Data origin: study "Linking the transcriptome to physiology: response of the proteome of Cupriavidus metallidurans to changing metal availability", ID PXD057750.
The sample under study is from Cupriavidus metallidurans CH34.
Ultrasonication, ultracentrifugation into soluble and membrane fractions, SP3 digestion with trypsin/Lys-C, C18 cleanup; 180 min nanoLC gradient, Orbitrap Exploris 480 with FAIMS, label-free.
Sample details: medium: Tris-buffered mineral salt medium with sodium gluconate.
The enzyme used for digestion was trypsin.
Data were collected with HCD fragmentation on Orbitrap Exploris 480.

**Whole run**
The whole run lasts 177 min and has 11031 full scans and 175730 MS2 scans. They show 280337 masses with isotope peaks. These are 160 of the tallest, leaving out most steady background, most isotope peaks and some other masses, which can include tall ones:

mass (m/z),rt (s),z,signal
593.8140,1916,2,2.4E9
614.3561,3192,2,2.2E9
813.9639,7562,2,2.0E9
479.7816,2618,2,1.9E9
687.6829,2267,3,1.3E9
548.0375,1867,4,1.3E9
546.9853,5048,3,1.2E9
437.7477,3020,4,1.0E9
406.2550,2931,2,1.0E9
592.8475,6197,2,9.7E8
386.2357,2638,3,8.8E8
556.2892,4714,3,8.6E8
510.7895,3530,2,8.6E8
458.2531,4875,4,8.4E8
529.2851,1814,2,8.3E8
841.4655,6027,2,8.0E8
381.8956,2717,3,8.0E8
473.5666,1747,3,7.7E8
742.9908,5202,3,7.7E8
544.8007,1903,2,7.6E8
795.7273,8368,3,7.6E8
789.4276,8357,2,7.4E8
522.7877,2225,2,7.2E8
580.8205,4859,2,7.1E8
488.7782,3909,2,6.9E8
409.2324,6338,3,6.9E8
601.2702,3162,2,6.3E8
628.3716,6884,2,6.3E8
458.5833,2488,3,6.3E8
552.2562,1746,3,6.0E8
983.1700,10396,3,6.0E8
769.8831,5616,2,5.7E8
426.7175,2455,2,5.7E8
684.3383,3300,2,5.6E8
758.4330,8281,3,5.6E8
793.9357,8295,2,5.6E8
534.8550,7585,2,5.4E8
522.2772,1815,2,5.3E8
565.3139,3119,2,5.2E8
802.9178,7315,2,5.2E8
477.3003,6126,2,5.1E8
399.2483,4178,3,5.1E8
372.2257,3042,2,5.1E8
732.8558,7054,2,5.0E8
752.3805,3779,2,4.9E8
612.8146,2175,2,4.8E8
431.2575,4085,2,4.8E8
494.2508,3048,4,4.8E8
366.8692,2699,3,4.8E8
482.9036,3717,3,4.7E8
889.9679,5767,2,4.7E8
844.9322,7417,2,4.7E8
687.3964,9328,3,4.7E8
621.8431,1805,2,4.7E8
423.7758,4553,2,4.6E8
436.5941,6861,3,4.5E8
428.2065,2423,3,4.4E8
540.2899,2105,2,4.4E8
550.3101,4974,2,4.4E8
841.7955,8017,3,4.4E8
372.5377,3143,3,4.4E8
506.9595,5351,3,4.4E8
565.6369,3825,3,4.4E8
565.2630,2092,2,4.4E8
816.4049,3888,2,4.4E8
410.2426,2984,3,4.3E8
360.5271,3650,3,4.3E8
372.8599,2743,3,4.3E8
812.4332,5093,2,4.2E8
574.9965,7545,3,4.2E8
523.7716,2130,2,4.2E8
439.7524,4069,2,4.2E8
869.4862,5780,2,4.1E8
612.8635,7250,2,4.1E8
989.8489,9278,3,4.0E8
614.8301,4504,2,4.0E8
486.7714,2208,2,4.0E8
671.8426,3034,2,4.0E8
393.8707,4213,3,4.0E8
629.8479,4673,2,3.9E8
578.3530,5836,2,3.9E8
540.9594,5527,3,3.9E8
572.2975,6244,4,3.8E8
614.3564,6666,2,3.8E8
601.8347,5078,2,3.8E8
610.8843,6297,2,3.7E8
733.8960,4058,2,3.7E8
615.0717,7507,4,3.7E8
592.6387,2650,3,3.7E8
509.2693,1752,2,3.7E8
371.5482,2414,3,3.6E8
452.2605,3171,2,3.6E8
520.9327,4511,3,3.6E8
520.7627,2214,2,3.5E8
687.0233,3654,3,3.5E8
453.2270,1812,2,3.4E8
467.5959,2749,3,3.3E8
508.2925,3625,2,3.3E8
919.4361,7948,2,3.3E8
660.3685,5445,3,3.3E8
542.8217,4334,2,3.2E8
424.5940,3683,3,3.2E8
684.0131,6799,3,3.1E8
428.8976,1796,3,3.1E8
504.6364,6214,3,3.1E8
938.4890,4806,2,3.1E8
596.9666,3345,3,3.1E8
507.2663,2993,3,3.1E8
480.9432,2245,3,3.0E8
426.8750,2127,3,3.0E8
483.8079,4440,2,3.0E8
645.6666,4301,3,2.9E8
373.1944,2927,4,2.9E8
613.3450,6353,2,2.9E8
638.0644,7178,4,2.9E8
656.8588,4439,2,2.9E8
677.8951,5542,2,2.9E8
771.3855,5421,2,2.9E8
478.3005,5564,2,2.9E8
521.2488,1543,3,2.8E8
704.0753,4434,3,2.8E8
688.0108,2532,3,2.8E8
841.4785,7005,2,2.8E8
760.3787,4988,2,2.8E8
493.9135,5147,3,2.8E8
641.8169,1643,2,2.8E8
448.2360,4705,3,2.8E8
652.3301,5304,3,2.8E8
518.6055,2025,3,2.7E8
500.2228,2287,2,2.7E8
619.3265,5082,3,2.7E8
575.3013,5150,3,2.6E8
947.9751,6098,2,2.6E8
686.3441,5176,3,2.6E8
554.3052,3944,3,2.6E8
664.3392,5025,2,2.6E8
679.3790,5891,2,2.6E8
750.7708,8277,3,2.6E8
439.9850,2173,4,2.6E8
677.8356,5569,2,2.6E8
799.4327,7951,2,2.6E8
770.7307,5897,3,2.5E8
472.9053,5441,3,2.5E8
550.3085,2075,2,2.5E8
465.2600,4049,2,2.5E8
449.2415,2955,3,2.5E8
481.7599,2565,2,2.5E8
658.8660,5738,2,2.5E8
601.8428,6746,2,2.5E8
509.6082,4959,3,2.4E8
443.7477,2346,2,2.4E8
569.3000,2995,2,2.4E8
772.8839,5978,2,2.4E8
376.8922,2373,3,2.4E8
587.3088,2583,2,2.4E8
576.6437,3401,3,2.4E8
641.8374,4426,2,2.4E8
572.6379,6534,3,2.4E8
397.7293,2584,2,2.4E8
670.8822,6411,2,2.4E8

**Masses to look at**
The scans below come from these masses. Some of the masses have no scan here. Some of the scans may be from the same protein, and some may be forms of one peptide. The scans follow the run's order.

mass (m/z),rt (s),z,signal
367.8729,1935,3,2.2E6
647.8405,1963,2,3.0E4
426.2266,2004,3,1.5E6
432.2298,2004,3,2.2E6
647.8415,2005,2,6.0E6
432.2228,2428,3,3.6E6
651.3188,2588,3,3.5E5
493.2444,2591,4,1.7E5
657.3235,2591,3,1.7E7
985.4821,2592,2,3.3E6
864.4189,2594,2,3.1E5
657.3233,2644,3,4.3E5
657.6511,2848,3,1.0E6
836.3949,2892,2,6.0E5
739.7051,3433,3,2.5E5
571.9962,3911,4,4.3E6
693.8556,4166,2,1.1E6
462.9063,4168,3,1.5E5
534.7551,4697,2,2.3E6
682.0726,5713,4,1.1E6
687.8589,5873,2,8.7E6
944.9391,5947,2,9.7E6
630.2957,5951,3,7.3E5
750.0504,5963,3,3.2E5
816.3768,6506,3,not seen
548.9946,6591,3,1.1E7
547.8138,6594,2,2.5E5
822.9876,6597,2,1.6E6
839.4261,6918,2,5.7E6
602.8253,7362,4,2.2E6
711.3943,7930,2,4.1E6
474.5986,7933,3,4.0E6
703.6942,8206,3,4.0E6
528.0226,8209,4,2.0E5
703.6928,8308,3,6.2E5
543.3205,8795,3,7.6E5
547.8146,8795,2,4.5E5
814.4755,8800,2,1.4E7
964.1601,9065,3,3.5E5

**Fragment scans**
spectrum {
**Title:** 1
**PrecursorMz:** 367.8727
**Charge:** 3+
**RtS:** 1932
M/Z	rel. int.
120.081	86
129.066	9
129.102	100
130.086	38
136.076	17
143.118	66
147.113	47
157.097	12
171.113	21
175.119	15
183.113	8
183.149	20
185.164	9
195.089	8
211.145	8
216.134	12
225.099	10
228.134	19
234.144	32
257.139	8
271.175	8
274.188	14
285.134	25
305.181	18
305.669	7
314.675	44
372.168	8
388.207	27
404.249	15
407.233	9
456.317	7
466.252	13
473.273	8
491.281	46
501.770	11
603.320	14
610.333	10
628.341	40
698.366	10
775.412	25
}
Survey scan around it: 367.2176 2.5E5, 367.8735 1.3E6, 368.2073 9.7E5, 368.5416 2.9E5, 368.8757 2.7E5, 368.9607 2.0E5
What each peak is:
147.113 y1 +K
234.144 y2 +S
305.181 y3 +A
404.249 y4 +V
491.281 y5 +S
628.341 y6 +H
314.675 y6(2+)
775.412 y7 +F
388.207 y7(2+)
466.252 y9(2+) +GV
501.770 y10(2+) +A
171.113 b2 +VA
228.134 b3 +G
698.366 b7
129.102 y1-H2O
130.086 y1-NH3
216.134 y2-H2O
473.273 y5-H2O
610.333 y6-H2O
305.669 y6-H2O(2+)
143.118 a2
129.066 int. AG
157.097 int. GV
225.099 int. HS
257.139 int. FH-CO
285.134 int. FH
372.168 int. FHS
120.081 imm(F)
Peptide call: VAGVFHSVASK
Confidence: 0.99

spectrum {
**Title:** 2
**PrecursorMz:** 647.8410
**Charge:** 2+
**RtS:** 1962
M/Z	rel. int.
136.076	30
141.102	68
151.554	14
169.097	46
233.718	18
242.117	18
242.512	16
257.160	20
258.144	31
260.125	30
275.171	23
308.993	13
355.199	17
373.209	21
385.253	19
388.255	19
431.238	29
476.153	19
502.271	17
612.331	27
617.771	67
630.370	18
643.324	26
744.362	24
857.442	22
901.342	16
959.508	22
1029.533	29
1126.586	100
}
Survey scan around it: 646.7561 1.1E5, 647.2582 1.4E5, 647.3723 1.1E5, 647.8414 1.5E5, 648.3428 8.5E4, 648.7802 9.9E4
What each peak is:
431.238 y3 +QQR
643.324 y5 +PD
744.362 y6 +T
857.442 y7 +L
1029.533 y9 +AT
1126.586 y10 +P
612.331 y11(2+) +P
169.097 b2 +AP
141.102 a2
Peptide call: APPATLTPDQQR
Confidence: 0.99

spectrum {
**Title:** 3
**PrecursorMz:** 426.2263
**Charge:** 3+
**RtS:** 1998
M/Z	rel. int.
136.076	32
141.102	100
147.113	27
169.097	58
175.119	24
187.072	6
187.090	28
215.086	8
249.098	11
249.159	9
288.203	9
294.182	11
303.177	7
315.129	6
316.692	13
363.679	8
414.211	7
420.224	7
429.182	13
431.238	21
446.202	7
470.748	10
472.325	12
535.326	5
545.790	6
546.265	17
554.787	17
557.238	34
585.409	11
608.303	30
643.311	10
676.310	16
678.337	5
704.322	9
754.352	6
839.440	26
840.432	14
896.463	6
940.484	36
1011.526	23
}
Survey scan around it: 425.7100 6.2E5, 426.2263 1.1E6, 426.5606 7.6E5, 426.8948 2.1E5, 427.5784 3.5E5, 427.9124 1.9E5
Against scan 2, the neutral mass is about 18.01 Da lighter. The peaks in common include scan 2's b2, y3 and y5. Moved by the same mass: scan 2's y7 to 839.440, y9 to 1011.526.
What each peak is:
175.119 y1 +R
303.177 y2 +Q
431.238 y3 +Q
546.265 y4 +D
643.311 y5 +P
363.679 y6(2+) +T(-18.01)
839.440 y7 +L
420.224 y7(2+)
940.484 y8 +T
470.748 y8(2+)
1011.526 y9 +A
554.787 y10(2+) +P
169.097 b2 +AP
414.211 y3-NH3
545.790 y10-H2O(2+)
141.102 a2
294.182 int. LT(-18.01)P
Peptide call: APPATLT(-18.01)PDQQR
Confidence: 0.85
Runners-up: APPAT(-18.01)LTPDQQR, probability 0.05
These differ only in where the modification sits.

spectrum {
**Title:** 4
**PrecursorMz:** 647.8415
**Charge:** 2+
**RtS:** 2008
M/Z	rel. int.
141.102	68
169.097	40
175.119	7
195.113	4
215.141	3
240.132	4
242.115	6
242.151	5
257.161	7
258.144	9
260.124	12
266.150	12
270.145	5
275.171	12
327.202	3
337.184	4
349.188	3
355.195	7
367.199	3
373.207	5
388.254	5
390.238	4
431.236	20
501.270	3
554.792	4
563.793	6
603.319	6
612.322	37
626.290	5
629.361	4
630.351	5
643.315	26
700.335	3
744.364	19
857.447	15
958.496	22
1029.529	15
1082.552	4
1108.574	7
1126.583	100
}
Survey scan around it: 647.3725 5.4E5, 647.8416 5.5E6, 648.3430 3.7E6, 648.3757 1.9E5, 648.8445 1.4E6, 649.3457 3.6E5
The same precursor as scan 2. Recurring here: that scan's b2, y3, y5, y6, y7, y9, y10 and y11(2+).
What each peak is:
175.119 y1 +R
431.236 y3 +QQ
643.315 y5 +PD
744.364 y6 +T
857.447 y7 +L
958.496 y8 +T
1029.529 y9 +A
1126.583 y10 +P
563.793 y10(2+)
612.322 y11(2+) +P
169.097 b2 +AP
266.150 b3 +P
337.184 b4 +A
626.290 y5-NH3
1108.574 y10-H2O
554.792 y10-H2O(2+)
603.319 y11-H2O(2+)
141.102 a2
195.113 int. PP
215.141 int. TL
270.145 int. PAT
367.199 int. PPAT
Peptide call: APPATLTPDQQR
Confidence: 0.99

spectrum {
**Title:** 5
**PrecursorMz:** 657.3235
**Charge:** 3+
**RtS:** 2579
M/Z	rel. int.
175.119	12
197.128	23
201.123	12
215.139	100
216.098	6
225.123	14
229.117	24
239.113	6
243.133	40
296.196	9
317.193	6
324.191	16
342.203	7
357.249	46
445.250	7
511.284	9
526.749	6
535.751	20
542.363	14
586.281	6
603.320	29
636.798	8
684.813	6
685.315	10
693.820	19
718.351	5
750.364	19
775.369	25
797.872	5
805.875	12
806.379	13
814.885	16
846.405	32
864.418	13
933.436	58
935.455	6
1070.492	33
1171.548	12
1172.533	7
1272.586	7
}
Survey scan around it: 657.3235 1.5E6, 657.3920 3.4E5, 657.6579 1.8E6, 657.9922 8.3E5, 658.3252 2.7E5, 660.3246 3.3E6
What each peak is:
175.119 y1 +R
317.193 y3 +AA
445.250 y4 +Q
603.320 y6 +SA
718.351 y7 +D
775.369 y8 +G
846.405 y9 +A
933.436 y10 +S
1070.492 y11 +H
535.751 y11(2+)
1171.548 y12 +T
586.281 y12(2+)
1272.586 y13 +T
636.798 y13(2+)
693.820 y14(2+) +N
750.364 y15(2+) +I
814.885 y16(2+) +E
864.418 y17(2+) +V
243.133 b2 +EL
342.203 b3 +V
526.749 y11-H2O(2+)
684.813 y14-H2O(2+)
685.315 y14-NH3(2+)
805.875 y16-H2O(2+)
806.379 y16-NH3(2+)
225.123 b2-H2O
324.191 b3-H2O
215.139 a2
201.123 int. VE-CO
216.098 int. NT
229.117 int. VE
239.113 int. TH
Peptide call: ELVEINTTHSAGDSAQAAR
Confidence: 0.99

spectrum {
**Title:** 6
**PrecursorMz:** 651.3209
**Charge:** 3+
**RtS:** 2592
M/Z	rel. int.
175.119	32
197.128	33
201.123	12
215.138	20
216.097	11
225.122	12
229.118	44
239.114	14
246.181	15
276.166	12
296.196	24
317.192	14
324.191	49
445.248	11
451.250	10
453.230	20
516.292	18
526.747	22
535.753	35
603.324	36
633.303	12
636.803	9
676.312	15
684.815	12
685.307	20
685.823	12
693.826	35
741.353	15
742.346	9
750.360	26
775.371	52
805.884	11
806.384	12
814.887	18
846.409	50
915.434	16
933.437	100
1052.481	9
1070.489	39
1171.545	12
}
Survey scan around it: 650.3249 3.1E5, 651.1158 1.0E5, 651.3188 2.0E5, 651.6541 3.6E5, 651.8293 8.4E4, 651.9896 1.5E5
Against scan 5, this peptide measures about 18.01 Da lighter. Recurring here: scan 5's y10, y11, y11(2+), y12, y13(2+), y14(2+), y15(2+) and y16(2+). Moved by the same mass: scan 5's b2 to 225.122, b3 to 324.191.
What each peak is:
175.119 y1 +R
317.192 y3 +AA
445.248 y4 +Q
516.292 y5 +A
603.324 y6 +S
775.371 y8 +GD
846.409 y9 +A
933.437 y10 +S
1070.489 y11 +H
535.753 y11(2+)
1171.545 y12 +T
636.803 y13(2+) +T
693.826 y14(2+) +N
750.360 y15(2+) +I
814.887 y16(2+) +E
225.122 b2 +(-18.01)-EL
324.191 b3 +V
453.230 b4 +E
915.434 y10-H2O
1052.481 y11-H2O
526.747 y11-H2O(2+)
684.815 y14-H2O(2+)
685.307 y14-NH3(2+)
741.353 y15-H2O(2+)
805.884 y16-H2O(2+)
806.384 y16-NH3(2+)
197.128 a2
296.196 a3
201.123 int. VE-CO
216.097 int. NT
229.118 int. VE
239.114 int. TH
Peptide call: (-18.01)-ELVEINTTHSAGDSAQAAR
Confidence: 0.75

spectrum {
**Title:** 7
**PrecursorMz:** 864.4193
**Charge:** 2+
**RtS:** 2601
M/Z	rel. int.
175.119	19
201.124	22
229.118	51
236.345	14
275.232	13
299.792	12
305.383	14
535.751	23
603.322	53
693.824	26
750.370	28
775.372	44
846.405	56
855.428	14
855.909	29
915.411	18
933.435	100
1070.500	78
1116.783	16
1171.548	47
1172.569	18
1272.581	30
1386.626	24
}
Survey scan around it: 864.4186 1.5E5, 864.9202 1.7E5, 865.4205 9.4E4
Compared with scan 5, the neutral mass is about 242.12 Da lighter. Recurring here: scan 5's y9, y10, y11, y11(2+), y12, y13, y14(2+) and y15(2+).
What each peak is:
175.119 y1 +R
603.322 y6
775.372 y8 +GD
846.405 y9 +A
933.435 y10 +S
1070.500 y11 +H
535.751 y11(2+)
1171.548 y12 +T
1272.581 y13 +T
1386.626 y14 +N
693.824 y14(2+)
750.370 y15(2+) +I
229.118 b2 +VE
201.124 a2
855.428 prec-H2O(2+)
855.909 prec-NH3(2+)
Peptide call: VEINTTHSAGDSAQAAR
Confidence: 0.99

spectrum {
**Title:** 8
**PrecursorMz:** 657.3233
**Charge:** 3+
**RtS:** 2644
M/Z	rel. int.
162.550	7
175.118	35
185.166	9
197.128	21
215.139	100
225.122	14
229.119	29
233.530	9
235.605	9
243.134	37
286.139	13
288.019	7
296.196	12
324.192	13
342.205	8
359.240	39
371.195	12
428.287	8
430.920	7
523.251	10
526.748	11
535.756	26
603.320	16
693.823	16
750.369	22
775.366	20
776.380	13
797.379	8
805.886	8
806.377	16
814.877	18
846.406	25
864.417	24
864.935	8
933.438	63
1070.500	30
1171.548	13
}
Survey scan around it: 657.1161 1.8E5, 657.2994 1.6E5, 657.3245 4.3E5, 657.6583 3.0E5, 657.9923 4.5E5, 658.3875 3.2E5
The same precursor as scan 5. The peaks in common include that scan's y10, y11, y11(2+), y12, y14(2+), y15(2+), y16(2+) and y17(2+).
What each peak is:
175.118 y1 +R
603.320 y6
775.366 y8 +GD
846.406 y9 +A
933.438 y10 +S
1070.500 y11 +H
535.756 y11(2+)
1171.548 y12 +T
693.823 y14(2+) +NT
750.369 y15(2+) +I
814.877 y16(2+) +E
864.417 y17(2+) +V
243.134 b2 +EL
342.205 b3 +V
526.748 y11-H2O(2+)
805.886 y16-H2O(2+)
806.377 y16-NH3(2+)
225.122 b2-H2O
324.192 b3-H2O
215.139 a2
229.119 int. VE
Peptide call: ELVEINTTHSAGDSAQAAR
Confidence: 0.99

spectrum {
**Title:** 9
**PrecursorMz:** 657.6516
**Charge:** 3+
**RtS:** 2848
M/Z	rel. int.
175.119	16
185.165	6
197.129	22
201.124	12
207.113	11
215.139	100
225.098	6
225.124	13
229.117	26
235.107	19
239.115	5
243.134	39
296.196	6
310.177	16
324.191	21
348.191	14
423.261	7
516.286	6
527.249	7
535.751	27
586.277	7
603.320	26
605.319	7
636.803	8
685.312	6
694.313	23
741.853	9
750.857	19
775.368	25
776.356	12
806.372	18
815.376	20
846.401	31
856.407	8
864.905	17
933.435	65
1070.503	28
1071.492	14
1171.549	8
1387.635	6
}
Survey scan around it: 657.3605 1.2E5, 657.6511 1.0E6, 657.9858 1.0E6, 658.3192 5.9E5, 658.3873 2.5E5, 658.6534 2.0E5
Against scan 5, this peptide measures about 0.98 Da heavier. The peaks in common include that scan's y8, y9, y10, y11, y11(2+), y12, y12(2+) and y13(2+). Shifted by that mass, divided by the ion's charge: that scan's y14(2+) to 694.313, y15(2+) to 750.857, y16(2+) to 815.376, y17(2+) to 864.905.
What each peak is:
175.119 y1 +R
516.286 y5
603.320 y6 +S
775.368 y8 +GD
846.401 y9 +A
933.435 y10 +S
1070.503 y11 +H
535.751 y11(2+)
1171.549 y12 +T
586.277 y12(2+)
636.803 y13(2+) +T
1387.635 y14 +N(+0.98)
694.313 y14(2+)
750.857 y15(2+) +I
815.376 y16(2+) +E
864.905 y17(2+) +V
243.134 b2 +EL
527.249 y11-NH3(2+)
685.312 y14-H2O(2+)
741.853 y15-H2O(2+)
806.372 y16-H2O(2+)
856.407 y17-NH3(2+)
225.124 b2-H2O
324.191 b3-H2O
215.139 a2
201.124 int. VE-CO
225.098 int. HS
229.117 int. VE
239.115 int. TH
Peptide call: ELVEIN(+0.98)TTHSAGDSAQAAR
Confidence: 0.99

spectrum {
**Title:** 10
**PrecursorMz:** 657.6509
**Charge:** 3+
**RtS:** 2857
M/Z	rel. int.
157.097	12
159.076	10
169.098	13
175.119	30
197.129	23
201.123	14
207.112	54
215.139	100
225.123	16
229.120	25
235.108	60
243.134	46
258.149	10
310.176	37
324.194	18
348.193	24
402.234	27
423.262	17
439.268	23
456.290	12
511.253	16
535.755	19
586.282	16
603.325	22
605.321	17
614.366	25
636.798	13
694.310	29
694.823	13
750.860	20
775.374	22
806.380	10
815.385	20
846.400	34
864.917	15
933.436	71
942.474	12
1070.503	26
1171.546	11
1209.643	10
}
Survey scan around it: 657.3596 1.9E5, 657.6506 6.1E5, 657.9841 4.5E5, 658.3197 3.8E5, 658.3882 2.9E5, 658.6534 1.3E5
Same precursor as scan 9 and at about the same time. Recurring here: scan 9's y11(2+), y12, y12(2+), y13(2+), y14(2+), y15(2+), y16(2+) and y17(2+).
What each peak is:
175.119 y1 +R
603.325 y6
775.374 y8 +GD
846.400 y9 +A
933.436 y10 +S
1070.503 y11 +H
535.755 y11(2+)
1171.546 y12 +T
586.282 y12(2+)
636.798 y13(2+) +T
694.310 y14(2+) +N(+0.98)
750.860 y15(2+) +I
815.385 y16(2+) +E
864.917 y17(2+) +V
243.134 b2 +EL
806.380 y16-H2O(2+)
225.123 b2-H2O
324.194 b3-H2O
511.253 b9-NH3(2+)
215.139 a2
159.076 int. SA
201.123 int. VE-CO
229.120 int. VE
Peptide call: ELVEIN(+0.98)TTHSAGDSAQAAR
Confidence: 0.98

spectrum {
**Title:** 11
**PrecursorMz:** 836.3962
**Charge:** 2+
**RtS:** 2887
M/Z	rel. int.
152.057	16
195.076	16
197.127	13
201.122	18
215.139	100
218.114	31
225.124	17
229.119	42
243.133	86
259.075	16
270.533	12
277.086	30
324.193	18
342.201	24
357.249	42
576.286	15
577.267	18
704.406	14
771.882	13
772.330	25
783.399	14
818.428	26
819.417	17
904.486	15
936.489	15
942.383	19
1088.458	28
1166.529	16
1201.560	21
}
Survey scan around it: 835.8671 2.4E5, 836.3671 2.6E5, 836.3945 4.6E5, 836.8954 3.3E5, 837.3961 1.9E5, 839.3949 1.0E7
Relative to scan 8, this peptide measures about 298.17 Da lighter. Shared peaks include that scan's b2 and b3. Shifted by that mass: scan 8's y11 to 772.330 (y8 here).
What each peak is:
218.114 y2 +AQ
772.330 y8
1088.458 y11 +NTT
1201.560 y12 +I
771.882 y15(2+) +LVE
243.133 b2 +EL
342.201 b3 +V
225.124 b2-H2O
324.193 b3-H2O
215.139 a2
201.122 int. VE-CO
229.119 int. VE
Peptide call: ELVEINTTHSAGDSAQ
Confidence: 0.90

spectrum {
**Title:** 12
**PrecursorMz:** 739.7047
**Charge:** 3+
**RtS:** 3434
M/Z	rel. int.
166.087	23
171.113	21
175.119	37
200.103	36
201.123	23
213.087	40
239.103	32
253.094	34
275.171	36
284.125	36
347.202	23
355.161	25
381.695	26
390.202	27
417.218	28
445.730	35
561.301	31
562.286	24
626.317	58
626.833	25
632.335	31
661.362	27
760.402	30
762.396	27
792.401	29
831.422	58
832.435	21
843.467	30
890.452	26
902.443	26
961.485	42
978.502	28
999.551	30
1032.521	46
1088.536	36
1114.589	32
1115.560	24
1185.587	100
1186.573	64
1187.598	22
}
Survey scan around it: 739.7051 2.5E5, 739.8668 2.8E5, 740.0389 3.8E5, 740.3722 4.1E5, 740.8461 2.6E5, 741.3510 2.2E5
What each peak is:
175.119 y1 +R
347.202 y3 +TA
561.301 y5 +VD
632.335 y6 +A
760.402 y7 +Q
831.422 y8 +A
1088.536 y11 +DAA
1185.587 y12 +P
792.401 y17(2+)
762.396 b7
381.695 b7(2+)
417.218 b8(2+) +A
890.452 b9 +G
445.730 b9(2+)
961.485 b10 +A
1032.521 b11 +A
171.113 int. AV
200.103 int. QA
201.123 int. SL
213.087 int. PD
284.125 int. APD
355.161 int. AAPD
Peptide call: HPQASLQAGAAPDAAAQAVDTAR
Confidence: 0.99

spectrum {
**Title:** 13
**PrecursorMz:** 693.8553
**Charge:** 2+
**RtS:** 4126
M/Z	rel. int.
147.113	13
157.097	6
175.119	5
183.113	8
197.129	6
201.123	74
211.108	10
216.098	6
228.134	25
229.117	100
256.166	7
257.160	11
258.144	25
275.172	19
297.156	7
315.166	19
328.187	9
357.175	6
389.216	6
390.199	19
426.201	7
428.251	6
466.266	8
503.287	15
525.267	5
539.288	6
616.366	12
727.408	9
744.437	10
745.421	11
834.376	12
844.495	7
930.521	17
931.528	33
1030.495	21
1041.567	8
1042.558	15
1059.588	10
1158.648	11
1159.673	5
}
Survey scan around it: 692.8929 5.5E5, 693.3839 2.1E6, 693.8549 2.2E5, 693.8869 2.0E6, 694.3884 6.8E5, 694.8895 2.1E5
What each peak is:
175.119 y1 +R
834.376 y7
1030.495 y9 +PV
157.097 b2 +GV
256.166 b3 +V
Peptide call: GVVTPVALC(+57.02)DAER
Confidence: 0.90

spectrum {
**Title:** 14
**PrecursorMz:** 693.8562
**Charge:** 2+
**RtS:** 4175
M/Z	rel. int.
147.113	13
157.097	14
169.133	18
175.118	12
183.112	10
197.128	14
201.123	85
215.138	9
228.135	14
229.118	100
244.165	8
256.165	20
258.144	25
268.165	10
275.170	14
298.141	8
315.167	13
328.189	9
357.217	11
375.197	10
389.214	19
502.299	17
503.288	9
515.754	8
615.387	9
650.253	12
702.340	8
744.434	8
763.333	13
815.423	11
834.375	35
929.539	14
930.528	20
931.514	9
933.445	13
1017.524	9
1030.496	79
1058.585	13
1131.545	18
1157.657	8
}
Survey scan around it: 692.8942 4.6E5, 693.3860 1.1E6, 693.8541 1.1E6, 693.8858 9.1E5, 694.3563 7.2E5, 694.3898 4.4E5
Same precursor as scan 13. Recurring here: scan 13's b2, b3, y1, y7 and y9.
What each peak is:
175.118 y1 +R
375.197 y3 +AE
650.253 y5 +C(+57.02)D
763.333 y6 +L
834.375 y7 +A
933.445 y8 +V
1030.496 y9 +P
515.754 y9(2+)
1131.545 y10 +T
157.097 b2 +GV
256.165 b3 +V
357.217 b4 +T
268.165 int. PVA
Peptide call: GVVTPVALC(+57.02)DAER
Confidence: 0.99

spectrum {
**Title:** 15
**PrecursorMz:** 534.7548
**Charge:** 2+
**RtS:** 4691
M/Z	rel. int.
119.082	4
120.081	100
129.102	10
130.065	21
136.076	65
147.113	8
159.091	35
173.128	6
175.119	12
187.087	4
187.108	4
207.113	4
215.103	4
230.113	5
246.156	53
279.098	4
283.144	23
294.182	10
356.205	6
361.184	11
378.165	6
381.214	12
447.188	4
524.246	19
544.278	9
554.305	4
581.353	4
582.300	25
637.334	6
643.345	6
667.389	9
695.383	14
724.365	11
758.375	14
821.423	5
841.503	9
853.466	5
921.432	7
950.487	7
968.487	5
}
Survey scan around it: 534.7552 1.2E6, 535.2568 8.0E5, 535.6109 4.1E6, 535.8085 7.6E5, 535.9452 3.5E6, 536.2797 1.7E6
What each peak is:
147.113 y1 +K
294.182 y2 +F
381.214 y3 +S
544.278 y4 +Y
643.345 y5 +V
758.375 y6 +D
921.432 y7 +Y
129.102 y1-H2O
283.144 a2
187.108 int. DV-CO
215.103 int. DV
279.098 int. YD
378.165 int. YDV
120.081 imm(F)
136.076 imm(Y)
Peptide call: FYDVYSFK
Confidence: 0.99

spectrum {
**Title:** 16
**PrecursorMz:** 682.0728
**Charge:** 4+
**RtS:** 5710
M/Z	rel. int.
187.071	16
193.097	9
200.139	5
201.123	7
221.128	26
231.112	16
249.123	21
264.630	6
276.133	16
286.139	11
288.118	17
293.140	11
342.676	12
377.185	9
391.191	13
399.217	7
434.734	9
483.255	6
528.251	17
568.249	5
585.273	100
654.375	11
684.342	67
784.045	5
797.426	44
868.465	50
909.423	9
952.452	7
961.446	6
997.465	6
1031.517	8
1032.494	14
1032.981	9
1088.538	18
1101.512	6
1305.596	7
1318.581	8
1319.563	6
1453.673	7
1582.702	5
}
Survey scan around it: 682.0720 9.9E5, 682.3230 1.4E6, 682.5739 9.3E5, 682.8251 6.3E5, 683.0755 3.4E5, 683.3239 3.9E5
What each peak is: no assignments
Peptide call: unidentified

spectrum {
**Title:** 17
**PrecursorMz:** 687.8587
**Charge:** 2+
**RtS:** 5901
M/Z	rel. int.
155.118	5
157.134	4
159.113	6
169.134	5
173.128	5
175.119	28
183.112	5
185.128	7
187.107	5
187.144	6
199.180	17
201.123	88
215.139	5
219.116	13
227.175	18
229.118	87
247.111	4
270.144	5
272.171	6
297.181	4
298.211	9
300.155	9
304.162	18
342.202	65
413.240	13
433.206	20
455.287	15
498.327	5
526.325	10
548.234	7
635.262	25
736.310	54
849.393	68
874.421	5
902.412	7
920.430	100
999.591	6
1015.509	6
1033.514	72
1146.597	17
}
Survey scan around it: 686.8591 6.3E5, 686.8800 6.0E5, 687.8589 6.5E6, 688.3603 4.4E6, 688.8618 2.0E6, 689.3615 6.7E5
What each peak is:
175.119 y1 +R
304.162 y2 +E
433.206 y3 +E
548.234 y4 +D
635.262 y5 +S
736.310 y6 +T
849.393 y7 +L
920.430 y8 +A
1033.514 y9 +L
1146.597 y10 +I
229.118 b2 +DI
342.202 b3 +I
455.287 b4 +L
526.325 b5 +A
902.412 y8-H2O
1015.509 y9-H2O
201.123 a2
498.327 a5
157.134 int. LA-CO
185.128 int. LA
187.144 int. LT-CO
199.180 int. II-CO
215.139 int. LT
227.175 int. II
298.211 int. ILA
Peptide call: DIILALTSDEER
Confidence: 0.99

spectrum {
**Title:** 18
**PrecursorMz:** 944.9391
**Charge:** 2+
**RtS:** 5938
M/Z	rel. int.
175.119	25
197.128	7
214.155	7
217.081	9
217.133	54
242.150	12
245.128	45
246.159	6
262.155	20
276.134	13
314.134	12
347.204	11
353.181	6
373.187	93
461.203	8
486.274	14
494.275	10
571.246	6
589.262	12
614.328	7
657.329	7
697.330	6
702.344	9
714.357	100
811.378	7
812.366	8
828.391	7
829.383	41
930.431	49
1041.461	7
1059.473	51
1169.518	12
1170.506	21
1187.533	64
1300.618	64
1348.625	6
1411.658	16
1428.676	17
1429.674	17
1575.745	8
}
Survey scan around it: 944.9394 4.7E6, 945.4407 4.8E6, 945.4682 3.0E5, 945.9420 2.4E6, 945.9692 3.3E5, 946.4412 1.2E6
What each peak is:
175.119 y1 +R
246.159 y2 +A
347.204 y3 +T
494.275 y4 +F
714.357 y6 +GY
829.383 y7 +N(+0.98)
930.431 y8 +T
1059.473 y9 +E
1187.533 y10 +Q
1300.618 y11 +L
1428.676 y12 +Q
1575.745 y13 +F
217.081 b2 +TD
314.134 b3 +P
461.203 b4 +F
589.262 b5 +Q
702.344 b6 +L
697.330 y6-NH3
811.378 y7-H2O
1041.461 y9-H2O
1169.518 y10-H2O
1170.506 y10-NH3
1411.658 y12-NH3
828.391 y14-NH3(2+)
571.246 b5-H2O
214.155 int. QL-CO
217.133 int. PF-CO
242.150 int. QL
245.128 int. PF
276.134 int. FQ
373.187 int. PFQ
486.274 int. PFQL
614.328 int. PFQLQ
1429.674 y12+i
Peptide call: TDPFQLQETN(+0.98)GYFTAR
Confidence: 0.99

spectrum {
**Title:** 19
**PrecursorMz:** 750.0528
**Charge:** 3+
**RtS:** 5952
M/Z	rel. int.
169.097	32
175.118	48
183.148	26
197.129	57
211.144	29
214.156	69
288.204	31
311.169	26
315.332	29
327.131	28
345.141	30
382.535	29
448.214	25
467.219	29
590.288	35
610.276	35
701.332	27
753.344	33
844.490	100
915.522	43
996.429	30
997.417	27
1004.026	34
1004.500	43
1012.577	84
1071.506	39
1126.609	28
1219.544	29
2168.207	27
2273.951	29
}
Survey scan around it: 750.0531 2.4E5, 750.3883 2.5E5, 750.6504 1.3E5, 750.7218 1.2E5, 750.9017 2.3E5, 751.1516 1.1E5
What each peak is:
175.118 y1 +R
288.204 y2 +L
844.490 y8
915.522 y9 +A
1012.577 y10 +P
1126.609 y11 +N
467.219 b5-NH3
1219.544 b11-NH3
610.276 b11-NH3(2+)
214.156 a2
169.097 int. PA
327.131 int. DNP
Peptide call: QLGGQISWHDNPAGGTVLELR
Confidence: 0.90

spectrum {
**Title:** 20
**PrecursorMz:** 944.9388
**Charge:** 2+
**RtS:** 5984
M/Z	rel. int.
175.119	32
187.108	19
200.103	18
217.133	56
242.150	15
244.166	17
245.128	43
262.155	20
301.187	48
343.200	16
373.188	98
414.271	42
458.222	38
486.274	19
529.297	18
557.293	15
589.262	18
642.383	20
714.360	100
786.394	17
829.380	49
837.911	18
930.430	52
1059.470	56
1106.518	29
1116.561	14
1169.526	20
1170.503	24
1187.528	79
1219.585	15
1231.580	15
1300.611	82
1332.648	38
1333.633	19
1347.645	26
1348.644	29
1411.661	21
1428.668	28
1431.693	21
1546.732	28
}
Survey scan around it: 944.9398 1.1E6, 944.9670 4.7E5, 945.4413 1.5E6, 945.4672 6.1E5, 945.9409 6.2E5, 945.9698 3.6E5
Same precursor as scan 18. The peaks in common include scan 18's y1, y6, y7, y8, y9, y10, y11 and y12.
What each peak is:
175.119 y1 +R
714.360 y6
829.380 y7 +N(+0.98)
930.430 y8 +T
1059.470 y9 +E
1187.528 y10 +Q
1300.611 y11 +L
1428.668 y12 +Q
589.262 b5
1169.526 y10-H2O
1170.503 y10-NH3
217.133 int. PF-CO
242.150 int. QL
245.128 int. PF
373.188 int. PFQ
Peptide call: TDPFQLQETN(+0.98)GYFTAR
Confidence: 0.99

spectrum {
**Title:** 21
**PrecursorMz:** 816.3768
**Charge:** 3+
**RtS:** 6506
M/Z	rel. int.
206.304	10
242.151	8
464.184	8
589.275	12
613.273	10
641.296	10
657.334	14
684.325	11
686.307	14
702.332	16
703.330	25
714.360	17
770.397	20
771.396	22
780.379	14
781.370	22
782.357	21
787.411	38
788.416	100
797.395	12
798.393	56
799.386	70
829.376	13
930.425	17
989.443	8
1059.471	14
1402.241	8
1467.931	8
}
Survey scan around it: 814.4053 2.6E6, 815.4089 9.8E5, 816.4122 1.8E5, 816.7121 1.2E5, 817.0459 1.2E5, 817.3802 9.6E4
Against scan 18, the neutral mass is about 558.24 Da heavier. Recurring here: that scan's y6, y7, y8 and y9.
What each peak is:
657.334 y5
714.360 y6 +G
829.376 y7 +N(+0.98)
930.425 y8 +T
1059.471 y9 +E
686.307 b11-NH3(2+)
Peptide call: EDWKTDPFQLQETN(+0.98)GYFTAR
Confidence: 0.90

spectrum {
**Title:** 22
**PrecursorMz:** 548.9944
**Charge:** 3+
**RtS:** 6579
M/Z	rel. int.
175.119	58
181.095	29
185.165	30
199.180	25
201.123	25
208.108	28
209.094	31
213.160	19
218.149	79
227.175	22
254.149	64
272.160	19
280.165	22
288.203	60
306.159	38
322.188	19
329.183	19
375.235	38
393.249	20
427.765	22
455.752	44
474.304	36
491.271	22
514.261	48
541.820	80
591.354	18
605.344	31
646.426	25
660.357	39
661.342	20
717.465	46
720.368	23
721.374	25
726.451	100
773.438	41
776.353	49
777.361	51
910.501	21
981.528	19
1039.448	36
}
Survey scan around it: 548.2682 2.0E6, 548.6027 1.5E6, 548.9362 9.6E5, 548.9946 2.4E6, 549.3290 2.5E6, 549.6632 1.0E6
What each peak is:
218.149 y2 +AK
660.357 y6
773.438 y7 +I
910.501 y8 +H
455.752 y8(2+)
981.528 y9 +A
491.271 y9(2+)
201.123 y2-NH3
329.183 y3-H2O
208.108 b2-H2O
209.094 b2-NH3
646.426 b6-H2O
717.465 b7-H2O
427.765 b8-H2O(2+)
541.820 b10-H2O(2+)
591.354 b11-H2O(2+)
322.188 int. LAH
Peptide call: QPVLLLAHIDVVEAK
Confidence: 0.90
Likely interfering peptide: RLEDFDFDMVSIR, 3+, precursor 548.27. Ions: y1 175.119, y2 288.203, y3 375.235, y4 474.304, b4 514.261, y5 605.344, y6 720.368, b6 776.353

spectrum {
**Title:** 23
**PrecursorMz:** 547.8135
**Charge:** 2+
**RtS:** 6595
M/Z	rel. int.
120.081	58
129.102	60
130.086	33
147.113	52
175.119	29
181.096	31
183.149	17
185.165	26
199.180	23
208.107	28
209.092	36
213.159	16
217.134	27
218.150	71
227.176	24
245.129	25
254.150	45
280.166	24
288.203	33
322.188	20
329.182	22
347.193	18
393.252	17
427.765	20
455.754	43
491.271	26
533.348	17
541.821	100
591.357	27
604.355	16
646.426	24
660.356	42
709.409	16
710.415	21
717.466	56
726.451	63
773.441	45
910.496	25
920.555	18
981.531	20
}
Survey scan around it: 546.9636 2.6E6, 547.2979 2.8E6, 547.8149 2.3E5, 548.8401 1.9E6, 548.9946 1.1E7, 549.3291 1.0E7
Against scan 22, this peptide measures about 550.35 Da lighter. Shared peaks include that scan's y2, y6, y7, y8, y8(2+), y9 and y9(2+).
What each peak is:
147.113 y1 +K
218.150 y2 +A
347.193 y3 +E
660.356 y6 +DVV
773.441 y7 +I
910.496 y8 +H
455.754 y8(2+)
981.531 y9 +A
491.271 y9(2+)
322.188 b3 +LAH
129.102 y1-H2O
130.086 y1-NH3
329.182 y3-H2O
Peptide call: LAHIDVVEAK
Confidence: 0.99

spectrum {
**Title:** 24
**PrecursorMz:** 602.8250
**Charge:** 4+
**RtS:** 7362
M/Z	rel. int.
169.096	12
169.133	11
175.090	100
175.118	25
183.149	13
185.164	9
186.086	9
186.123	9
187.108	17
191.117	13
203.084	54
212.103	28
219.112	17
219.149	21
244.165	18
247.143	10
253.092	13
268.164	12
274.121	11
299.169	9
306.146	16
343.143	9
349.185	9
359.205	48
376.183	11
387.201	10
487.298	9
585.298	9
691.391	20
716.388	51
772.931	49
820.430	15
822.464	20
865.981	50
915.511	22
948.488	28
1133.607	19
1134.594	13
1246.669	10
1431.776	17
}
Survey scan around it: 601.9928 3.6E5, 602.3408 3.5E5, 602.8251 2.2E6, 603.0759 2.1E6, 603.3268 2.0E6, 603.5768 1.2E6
What each peak is:
175.118 y1 +R
359.205 y3 +PS
487.298 y4 +K
691.391 y6 +GF
820.430 y7 +E
948.488 y8 +Q
1133.607 y9 +K(+57.02)
1431.776 y12 +GQL
716.388 y12(2+)
772.931 y13(2+) +L
822.464 y14(2+) +V
865.981 y15(2+) +S
915.511 y16(2+) +V
203.084 b2 +AM
274.121 b3 +A
343.143 b4-H2O
175.090 a2
169.096 int. VS-H2O
186.086 int. GQ
187.108 int. VS
191.117 int. AF-CO
219.112 int. AF
219.149 int. FV-CO
247.143 int. FV
299.169 int. LGQ
306.146 int. SAF
Peptide call: AMASAFVSVLGQLK(+57.02)QEGFKPSR
Confidence: 0.90

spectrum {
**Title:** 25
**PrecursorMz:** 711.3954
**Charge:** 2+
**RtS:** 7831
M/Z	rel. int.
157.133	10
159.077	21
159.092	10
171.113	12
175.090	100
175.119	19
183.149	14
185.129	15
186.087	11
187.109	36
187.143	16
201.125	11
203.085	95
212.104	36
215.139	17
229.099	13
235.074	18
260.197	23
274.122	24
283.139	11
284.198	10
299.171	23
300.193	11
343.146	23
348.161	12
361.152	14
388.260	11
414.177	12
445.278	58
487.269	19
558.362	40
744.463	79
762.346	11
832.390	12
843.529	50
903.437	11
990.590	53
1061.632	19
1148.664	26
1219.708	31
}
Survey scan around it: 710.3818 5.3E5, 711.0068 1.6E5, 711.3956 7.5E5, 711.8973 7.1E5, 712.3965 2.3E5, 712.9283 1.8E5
Relative to scan 24, this peptide measures about 986.49 Da lighter. Shared peaks include scan 24's b2 and b3. Moved by the same mass: that scan's y12 to 445.278 (y4 here).
What each peak is:
260.197 y2 +LK
388.260 y3 +Q
445.278 y4 +G
558.362 y5 +L
744.463 y7 +SV
843.529 y8 +V
990.590 y9 +F
1061.632 y10 +A
1148.664 y11 +S
1219.708 y12 +A
203.085 b2 +AM
274.122 b3 +A
361.152 b4 +S
343.146 b4-H2O
414.177 b5-H2O
175.090 a2
159.077 int. AS
171.113 int. LG
186.087 int. GQ
187.109 int. VS
299.171 int. LGQ
300.193 int. SVL
Peptide call: AMASAFVSVLGQLK
Confidence: 0.99

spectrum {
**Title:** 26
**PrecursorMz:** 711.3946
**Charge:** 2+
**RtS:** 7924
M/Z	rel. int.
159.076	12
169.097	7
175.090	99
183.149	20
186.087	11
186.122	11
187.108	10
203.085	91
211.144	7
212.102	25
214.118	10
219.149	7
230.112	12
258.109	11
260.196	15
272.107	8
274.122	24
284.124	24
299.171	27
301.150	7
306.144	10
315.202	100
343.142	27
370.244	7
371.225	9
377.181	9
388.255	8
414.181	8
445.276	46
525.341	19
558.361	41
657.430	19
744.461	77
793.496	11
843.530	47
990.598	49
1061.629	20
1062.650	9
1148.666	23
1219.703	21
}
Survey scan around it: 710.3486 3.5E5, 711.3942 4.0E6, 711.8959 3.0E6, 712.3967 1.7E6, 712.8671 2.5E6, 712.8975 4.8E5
Same precursor as scan 25, but 2 min later. Recurring here: scan 25's y4, y5, y7, y8, y9, y10, y11 and y12.
What each peak is:
260.196 y2 +LK
388.255 y3 +Q
445.276 y4 +G
558.361 y5 +L
657.430 y6 +V
744.461 y7 +S
843.530 y8 +V
990.598 y9 +F
1061.629 y10 +A
1148.666 y11 +S
1219.703 y12 +A
203.085 b2 +AM
274.122 b3 +A
370.244 y3-H2O
371.225 y3-NH3
343.142 b4-H2O
414.181 b5-H2O
175.090 a2
159.076 int. AS
169.097 int. VS-H2O
186.087 int. GQ
187.108 int. VS
212.102 int. ASA-H2O
230.112 int. ASA
299.171 int. LGQ
306.144 int. SAF
377.181 int. ASAF
Peptide call: AMASAFVSVLGQLK
Confidence: 0.99

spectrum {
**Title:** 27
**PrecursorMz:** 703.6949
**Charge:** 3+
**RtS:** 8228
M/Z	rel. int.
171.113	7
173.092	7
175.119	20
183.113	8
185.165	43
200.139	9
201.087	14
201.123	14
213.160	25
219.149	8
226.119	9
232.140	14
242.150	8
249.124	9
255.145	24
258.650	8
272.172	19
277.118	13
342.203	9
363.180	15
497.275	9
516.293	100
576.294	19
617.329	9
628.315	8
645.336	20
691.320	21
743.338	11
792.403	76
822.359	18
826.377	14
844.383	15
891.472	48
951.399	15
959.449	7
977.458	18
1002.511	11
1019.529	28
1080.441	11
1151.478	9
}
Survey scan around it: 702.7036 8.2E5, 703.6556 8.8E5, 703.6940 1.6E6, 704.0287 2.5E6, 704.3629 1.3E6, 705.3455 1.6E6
What each peak is:
175.119 y1 +R
272.172 y2 +P
516.293 y4 +PF
258.650 y4(2+)
645.336 y5 +E
792.403 y6 +F
891.472 y7 +V
1019.529 y8 +Q
213.160 b2 +LV
342.203 b3 +E
617.329 b6 +AGF
977.458 b10
255.145 y2-NH3
628.315 y5-NH3
1002.511 y8-NH3
959.449 b10-H2O
185.165 a2
173.092 int. EA-CO
201.087 int. EA
242.150 int. IQ
249.124 int. FE-CO
277.118 int. FE
Peptide call: LVEAGFSASDIQVFEPFPR
Confidence: 0.99
Likely interfering peptide: TPQVAMDTLAEEMDNVMGR, 3+, precursor 703.32. Ions: y2 232.140, y3 363.180, b5 497.275, y5 576.294, y6 691.320, b7 743.338, y7 822.359, b8 844.383, y8 951.399, y9 1080.441, y10 1151.478

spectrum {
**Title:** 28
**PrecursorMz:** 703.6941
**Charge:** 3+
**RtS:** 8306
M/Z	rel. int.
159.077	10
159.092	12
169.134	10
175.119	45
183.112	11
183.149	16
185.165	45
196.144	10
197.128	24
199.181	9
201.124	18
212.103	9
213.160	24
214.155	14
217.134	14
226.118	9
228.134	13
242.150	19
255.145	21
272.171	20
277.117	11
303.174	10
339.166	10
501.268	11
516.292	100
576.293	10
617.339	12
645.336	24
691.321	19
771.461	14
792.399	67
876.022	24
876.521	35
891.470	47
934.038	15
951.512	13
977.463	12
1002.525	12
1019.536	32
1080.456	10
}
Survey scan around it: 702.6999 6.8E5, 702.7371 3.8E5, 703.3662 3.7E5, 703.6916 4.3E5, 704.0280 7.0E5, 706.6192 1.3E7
The same precursor as scan 27. Shared peaks include scan 27's b10, y1, y2, y4, y5, y6, y7 and y8.
What each peak is:
175.119 y1 +R
272.171 y2 +P
516.292 y4 +PF
645.336 y5 +E
792.399 y6 +F
891.470 y7 +V
1019.536 y8 +Q
213.160 b2 +LV
617.339 b6
977.463 b10
255.145 y2-NH3
501.268 y8-H2O(2+)
185.165 a2
159.077 int. SA
214.155 int. IQ-CO
228.134 int. QV
242.150 int. IQ
277.117 int. FE
Peptide call: LVEAGFSASDIQVFEPFPR
Confidence: 0.99

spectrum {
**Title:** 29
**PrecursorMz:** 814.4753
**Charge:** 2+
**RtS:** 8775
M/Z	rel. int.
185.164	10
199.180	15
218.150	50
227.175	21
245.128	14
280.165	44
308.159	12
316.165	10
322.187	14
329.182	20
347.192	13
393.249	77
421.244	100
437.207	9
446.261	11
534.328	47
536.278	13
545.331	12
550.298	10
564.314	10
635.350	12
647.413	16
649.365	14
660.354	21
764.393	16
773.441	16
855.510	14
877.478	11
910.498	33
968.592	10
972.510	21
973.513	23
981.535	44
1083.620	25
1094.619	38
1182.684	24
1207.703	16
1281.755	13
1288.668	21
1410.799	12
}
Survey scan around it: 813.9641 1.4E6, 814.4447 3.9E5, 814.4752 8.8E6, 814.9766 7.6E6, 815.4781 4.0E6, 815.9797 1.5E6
Relative to scan 22, this peptide measures about 17.03 Da lighter. The peaks in common include that scan's y2, y6, y7, y8 and y9.
What each peak is:
218.150 y2 +AK
347.192 y3 +E
446.261 y4 +V
545.331 y5 +V
660.354 y6 +D
773.441 y7 +I
910.498 y8 +H
981.535 y9 +A
1094.619 y10 +L
1207.703 y11 +L
308.159 b3 +(-17.03)-QPV
421.244 b4 +L
534.328 b5 +L
647.413 b6 +L
855.510 b8 +AH
968.592 b9 +I
1083.620 b10 +D
1182.684 b11 +V
1281.755 b12 +V
1410.799 b13 +E
329.182 y3-H2O
280.165 a3
393.249 a4
199.180 int. LL-CO
227.175 int. LL
322.187 int. LAH
Peptide call: (-17.03)-QPVLLLAHIDVVEAK
Confidence: 0.99

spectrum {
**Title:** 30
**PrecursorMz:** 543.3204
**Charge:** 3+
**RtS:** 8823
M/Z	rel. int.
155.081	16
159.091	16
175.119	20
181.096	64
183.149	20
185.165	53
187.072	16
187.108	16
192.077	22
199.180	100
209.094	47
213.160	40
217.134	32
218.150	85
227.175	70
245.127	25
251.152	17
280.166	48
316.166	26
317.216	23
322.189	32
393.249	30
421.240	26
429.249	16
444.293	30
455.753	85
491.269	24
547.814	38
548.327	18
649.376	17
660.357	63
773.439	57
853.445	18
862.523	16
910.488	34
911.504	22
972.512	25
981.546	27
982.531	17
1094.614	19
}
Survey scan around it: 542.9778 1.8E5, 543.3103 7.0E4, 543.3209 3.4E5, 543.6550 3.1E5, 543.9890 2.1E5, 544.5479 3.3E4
The same neutral mass as scan 29, at another charge. Shared peaks include scan 29's b4, y2, y6, y7, y8, y9 and y10.
What each peak is:
218.150 y2 +AK
660.357 y6
773.439 y7 +I
910.488 y8 +H
455.753 y8(2+)
981.546 y9 +A
491.269 y9(2+)
1094.614 y10 +L
547.814 y10(2+)
209.094 b2 +(-17.03)-QP
421.240 b4 +VL
181.096 a2
280.166 a3
393.249 a4
185.165 int. VL-CO
199.180 int. LL-CO
213.160 int. VL
227.175 int. LL
251.152 int. HI
322.189 int. LAH
Peptide call: (-17.03)-QPVLLLAHIDVVEAK
Confidence: 0.99

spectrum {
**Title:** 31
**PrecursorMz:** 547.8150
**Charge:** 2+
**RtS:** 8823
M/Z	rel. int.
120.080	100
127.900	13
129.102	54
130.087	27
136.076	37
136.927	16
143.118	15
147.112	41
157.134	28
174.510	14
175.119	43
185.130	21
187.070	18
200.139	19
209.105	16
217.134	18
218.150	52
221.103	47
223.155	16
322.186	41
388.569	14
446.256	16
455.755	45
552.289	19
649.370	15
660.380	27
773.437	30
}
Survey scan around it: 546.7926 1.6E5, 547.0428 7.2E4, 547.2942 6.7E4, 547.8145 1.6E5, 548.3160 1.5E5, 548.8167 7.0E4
Same precursor as scan 23, but 37 min later. Shared peaks include scan 23's b3, y1, y2, y7 and y8(2+).
What each peak is:
147.112 y1 +K
218.150 y2 +A
446.256 y4 +VE
773.437 y7 +IDV
455.755 y8(2+) +H
185.130 b2 +LA
322.186 b3 +H
649.370 b6 +IDV
129.102 y1-H2O
130.087 y1-NH3
200.139 y2-H2O
157.134 a2
Peptide call: LAHIDVVEAK
Confidence: 0.99

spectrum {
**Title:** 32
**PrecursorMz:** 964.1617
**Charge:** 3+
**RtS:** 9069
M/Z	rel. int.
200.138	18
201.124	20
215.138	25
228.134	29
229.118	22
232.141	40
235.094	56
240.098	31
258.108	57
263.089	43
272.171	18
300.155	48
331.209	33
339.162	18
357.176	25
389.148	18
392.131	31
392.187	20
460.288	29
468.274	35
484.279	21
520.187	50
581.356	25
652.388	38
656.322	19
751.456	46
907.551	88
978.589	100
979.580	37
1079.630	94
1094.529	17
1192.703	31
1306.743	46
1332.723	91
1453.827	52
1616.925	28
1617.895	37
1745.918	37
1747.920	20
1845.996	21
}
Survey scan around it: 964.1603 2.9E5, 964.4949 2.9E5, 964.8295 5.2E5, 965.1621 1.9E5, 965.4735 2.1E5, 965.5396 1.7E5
What each peak is:
232.141 y2 +GR
331.209 y3 +V
468.274 y4 +H
581.356 y5 +L
652.388 y6 +A
751.456 y7 +V
907.551 y9 +GV
978.589 y10 +A
1079.630 y11 +T
1192.703 y12 +L
1306.743 y13 +N
1453.827 y14 +F
1745.918 y16 +EY
263.089 b2 +MM
392.131 b3 +E
520.187 b4 +Q
235.094 a2
200.138 int. QV-CO
201.124 int. VE-CO
215.138 int. LT
228.134 int. QV
229.118 int. VE
240.098 int. EQ-H2O
258.108 int. EQ
300.155 int. GLE
357.176 int. EQV
389.148 int. MEQ
Peptide call: MMEQVGLEQVEYFNLTAGVVALHVGR
Confidence: 0.99

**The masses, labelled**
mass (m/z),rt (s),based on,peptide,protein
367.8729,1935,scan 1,VAGVFHSVASK,ubiE
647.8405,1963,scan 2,APPATLTPDQQR,Peptidase M20 dimerisation domain-containing protein (Q1LH39)
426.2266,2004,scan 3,APPATLT(-18.01)PDQQR (site uncertain),Peptidase M20 dimerisation domain-containing protein (Q1LH39)
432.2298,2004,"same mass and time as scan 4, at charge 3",APPATLTPDQQR,Peptidase M20 dimerisation domain-containing protein (Q1LH39)
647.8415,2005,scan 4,APPATLTPDQQR,Peptidase M20 dimerisation domain-containing protein (Q1LH39)
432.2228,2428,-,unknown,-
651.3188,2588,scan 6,(-18.01)-ELVEINTTHSAGDSAQAAR (uncertain),"Peptidase M20 dimerisation domain-containing protein (Q1LH39), if the peptide is right"
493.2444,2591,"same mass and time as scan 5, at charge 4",ELVEINTTHSAGDSAQAAR,Peptidase M20 dimerisation domain-containing protein (Q1LH39)
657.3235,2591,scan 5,ELVEINTTHSAGDSAQAAR,Peptidase M20 dimerisation domain-containing protein (Q1LH39)
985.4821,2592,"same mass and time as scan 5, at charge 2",ELVEINTTHSAGDSAQAAR,Peptidase M20 dimerisation domain-containing protein (Q1LH39)
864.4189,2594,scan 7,VEINTTHSAGDSAQAAR,Peptidase M20 dimerisation domain-containing protein (Q1LH39)
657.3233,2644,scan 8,ELVEINTTHSAGDSAQAAR,Peptidase M20 dimerisation domain-containing protein (Q1LH39)
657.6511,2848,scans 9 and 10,ELVEIN(+0.98)TTHSAGDSAQAAR,Peptidase M20 dimerisation domain-containing protein (Q1LH39)
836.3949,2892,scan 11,ELVEINTTHSAGDSAQ,Peptidase M20 dimerisation domain-containing protein (Q1LH39)
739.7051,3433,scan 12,HPQASLQAGAAPDAAAQAVDTAR,regB
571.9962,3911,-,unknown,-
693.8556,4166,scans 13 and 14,GVVTPVALC(+57.02)DAER,ubiE
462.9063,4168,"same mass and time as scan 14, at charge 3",GVVTPVALC(+57.02)DAER,ubiE
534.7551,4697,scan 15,FYDVYSFK,ubiE
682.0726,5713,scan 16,unknown,-
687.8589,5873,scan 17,DIILALTSDEER,Peptidase M20 dimerisation domain-containing protein (Q1LH39)
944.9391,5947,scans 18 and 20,TDPFQLQETN(+0.98)GYFTAR,Peptidase M20 dimerisation domain-containing protein (Q1LH39)
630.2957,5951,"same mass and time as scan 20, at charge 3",TDPFQLQETN(+0.98)GYFTAR,Peptidase M20 dimerisation domain-containing protein (Q1LH39)
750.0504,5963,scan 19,QLGGQISWHDNPAGGTVLELR,regB
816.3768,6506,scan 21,EDWKTDPFQLQETN(+0.98)GYFTAR,Peptidase M20 dimerisation domain-containing protein (Q1LH39)
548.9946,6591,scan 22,QPVLLLAHIDVVEAK,Peptidase M20 dimerisation domain-containing protein (Q1LH39)
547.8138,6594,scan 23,LAHIDVVEAK,Peptidase M20 dimerisation domain-containing protein (Q1LH39)
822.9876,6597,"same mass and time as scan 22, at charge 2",QPVLLLAHIDVVEAK,Peptidase M20 dimerisation domain-containing protein (Q1LH39)
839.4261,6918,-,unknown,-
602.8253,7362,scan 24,AMASAFVSVLGQLK(+57.02)QEGFKPSR,Peptidase M20 dimerisation domain-containing protein (Q1LH39)
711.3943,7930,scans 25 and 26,AMASAFVSVLGQLK,Peptidase M20 dimerisation domain-containing protein (Q1LH39)
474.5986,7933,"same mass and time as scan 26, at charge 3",AMASAFVSVLGQLK,Peptidase M20 dimerisation domain-containing protein (Q1LH39)
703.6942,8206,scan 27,LVEAGFSASDIQVFEPFPR,Peptidase M20 dimerisation domain-containing protein (Q1LH39)
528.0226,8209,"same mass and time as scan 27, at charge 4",LVEAGFSASDIQVFEPFPR,Peptidase M20 dimerisation domain-containing protein (Q1LH39)
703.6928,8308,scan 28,LVEAGFSASDIQVFEPFPR,Peptidase M20 dimerisation domain-containing protein (Q1LH39)
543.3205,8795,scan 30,(-17.03)-QPVLLLAHIDVVEAK,Peptidase M20 dimerisation domain-containing protein (Q1LH39)
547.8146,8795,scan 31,LAHIDVVEAK,Peptidase M20 dimerisation domain-containing protein (Q1LH39)
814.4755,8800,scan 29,(-17.03)-QPVLLLAHIDVVEAK,Peptidase M20 dimerisation domain-containing protein (Q1LH39)
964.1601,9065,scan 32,MMEQVGLEQVEYFNLTAGVVALHVGR,ubiE

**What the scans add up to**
- Scans 1, 13, 14, 15 and 32: 4 peptides of Ubiquinone/menaquinone biosynthesis C-methyltransferase UbiE (ubiE, Q1LRG9). These scans cover residues 20-30, 107-119, 174-181 and 216-241 of its 243 residues.
- Scans 2, 3, 4, 5, 7, 8, 9, 10, 11, 17, 18, 20, 21, 22, 23, 24, 25, 26, 27, 28, 29, 30 and 31: 12 peptides of Peptidase M20 dimerisation domain-containing protein (Rmet_3665, Q1LH39). These scans cover residues 35-46, 53-71, 77-95, 110-124, 126-145 and 152-185 of its 478 residues. Scan 6 may belong here too.
- Scans 12 and 19: 2 peptides of histidine kinase (regB, Q1LS54). These scans cover residues 314-336 and 420-440 of its 459 residues.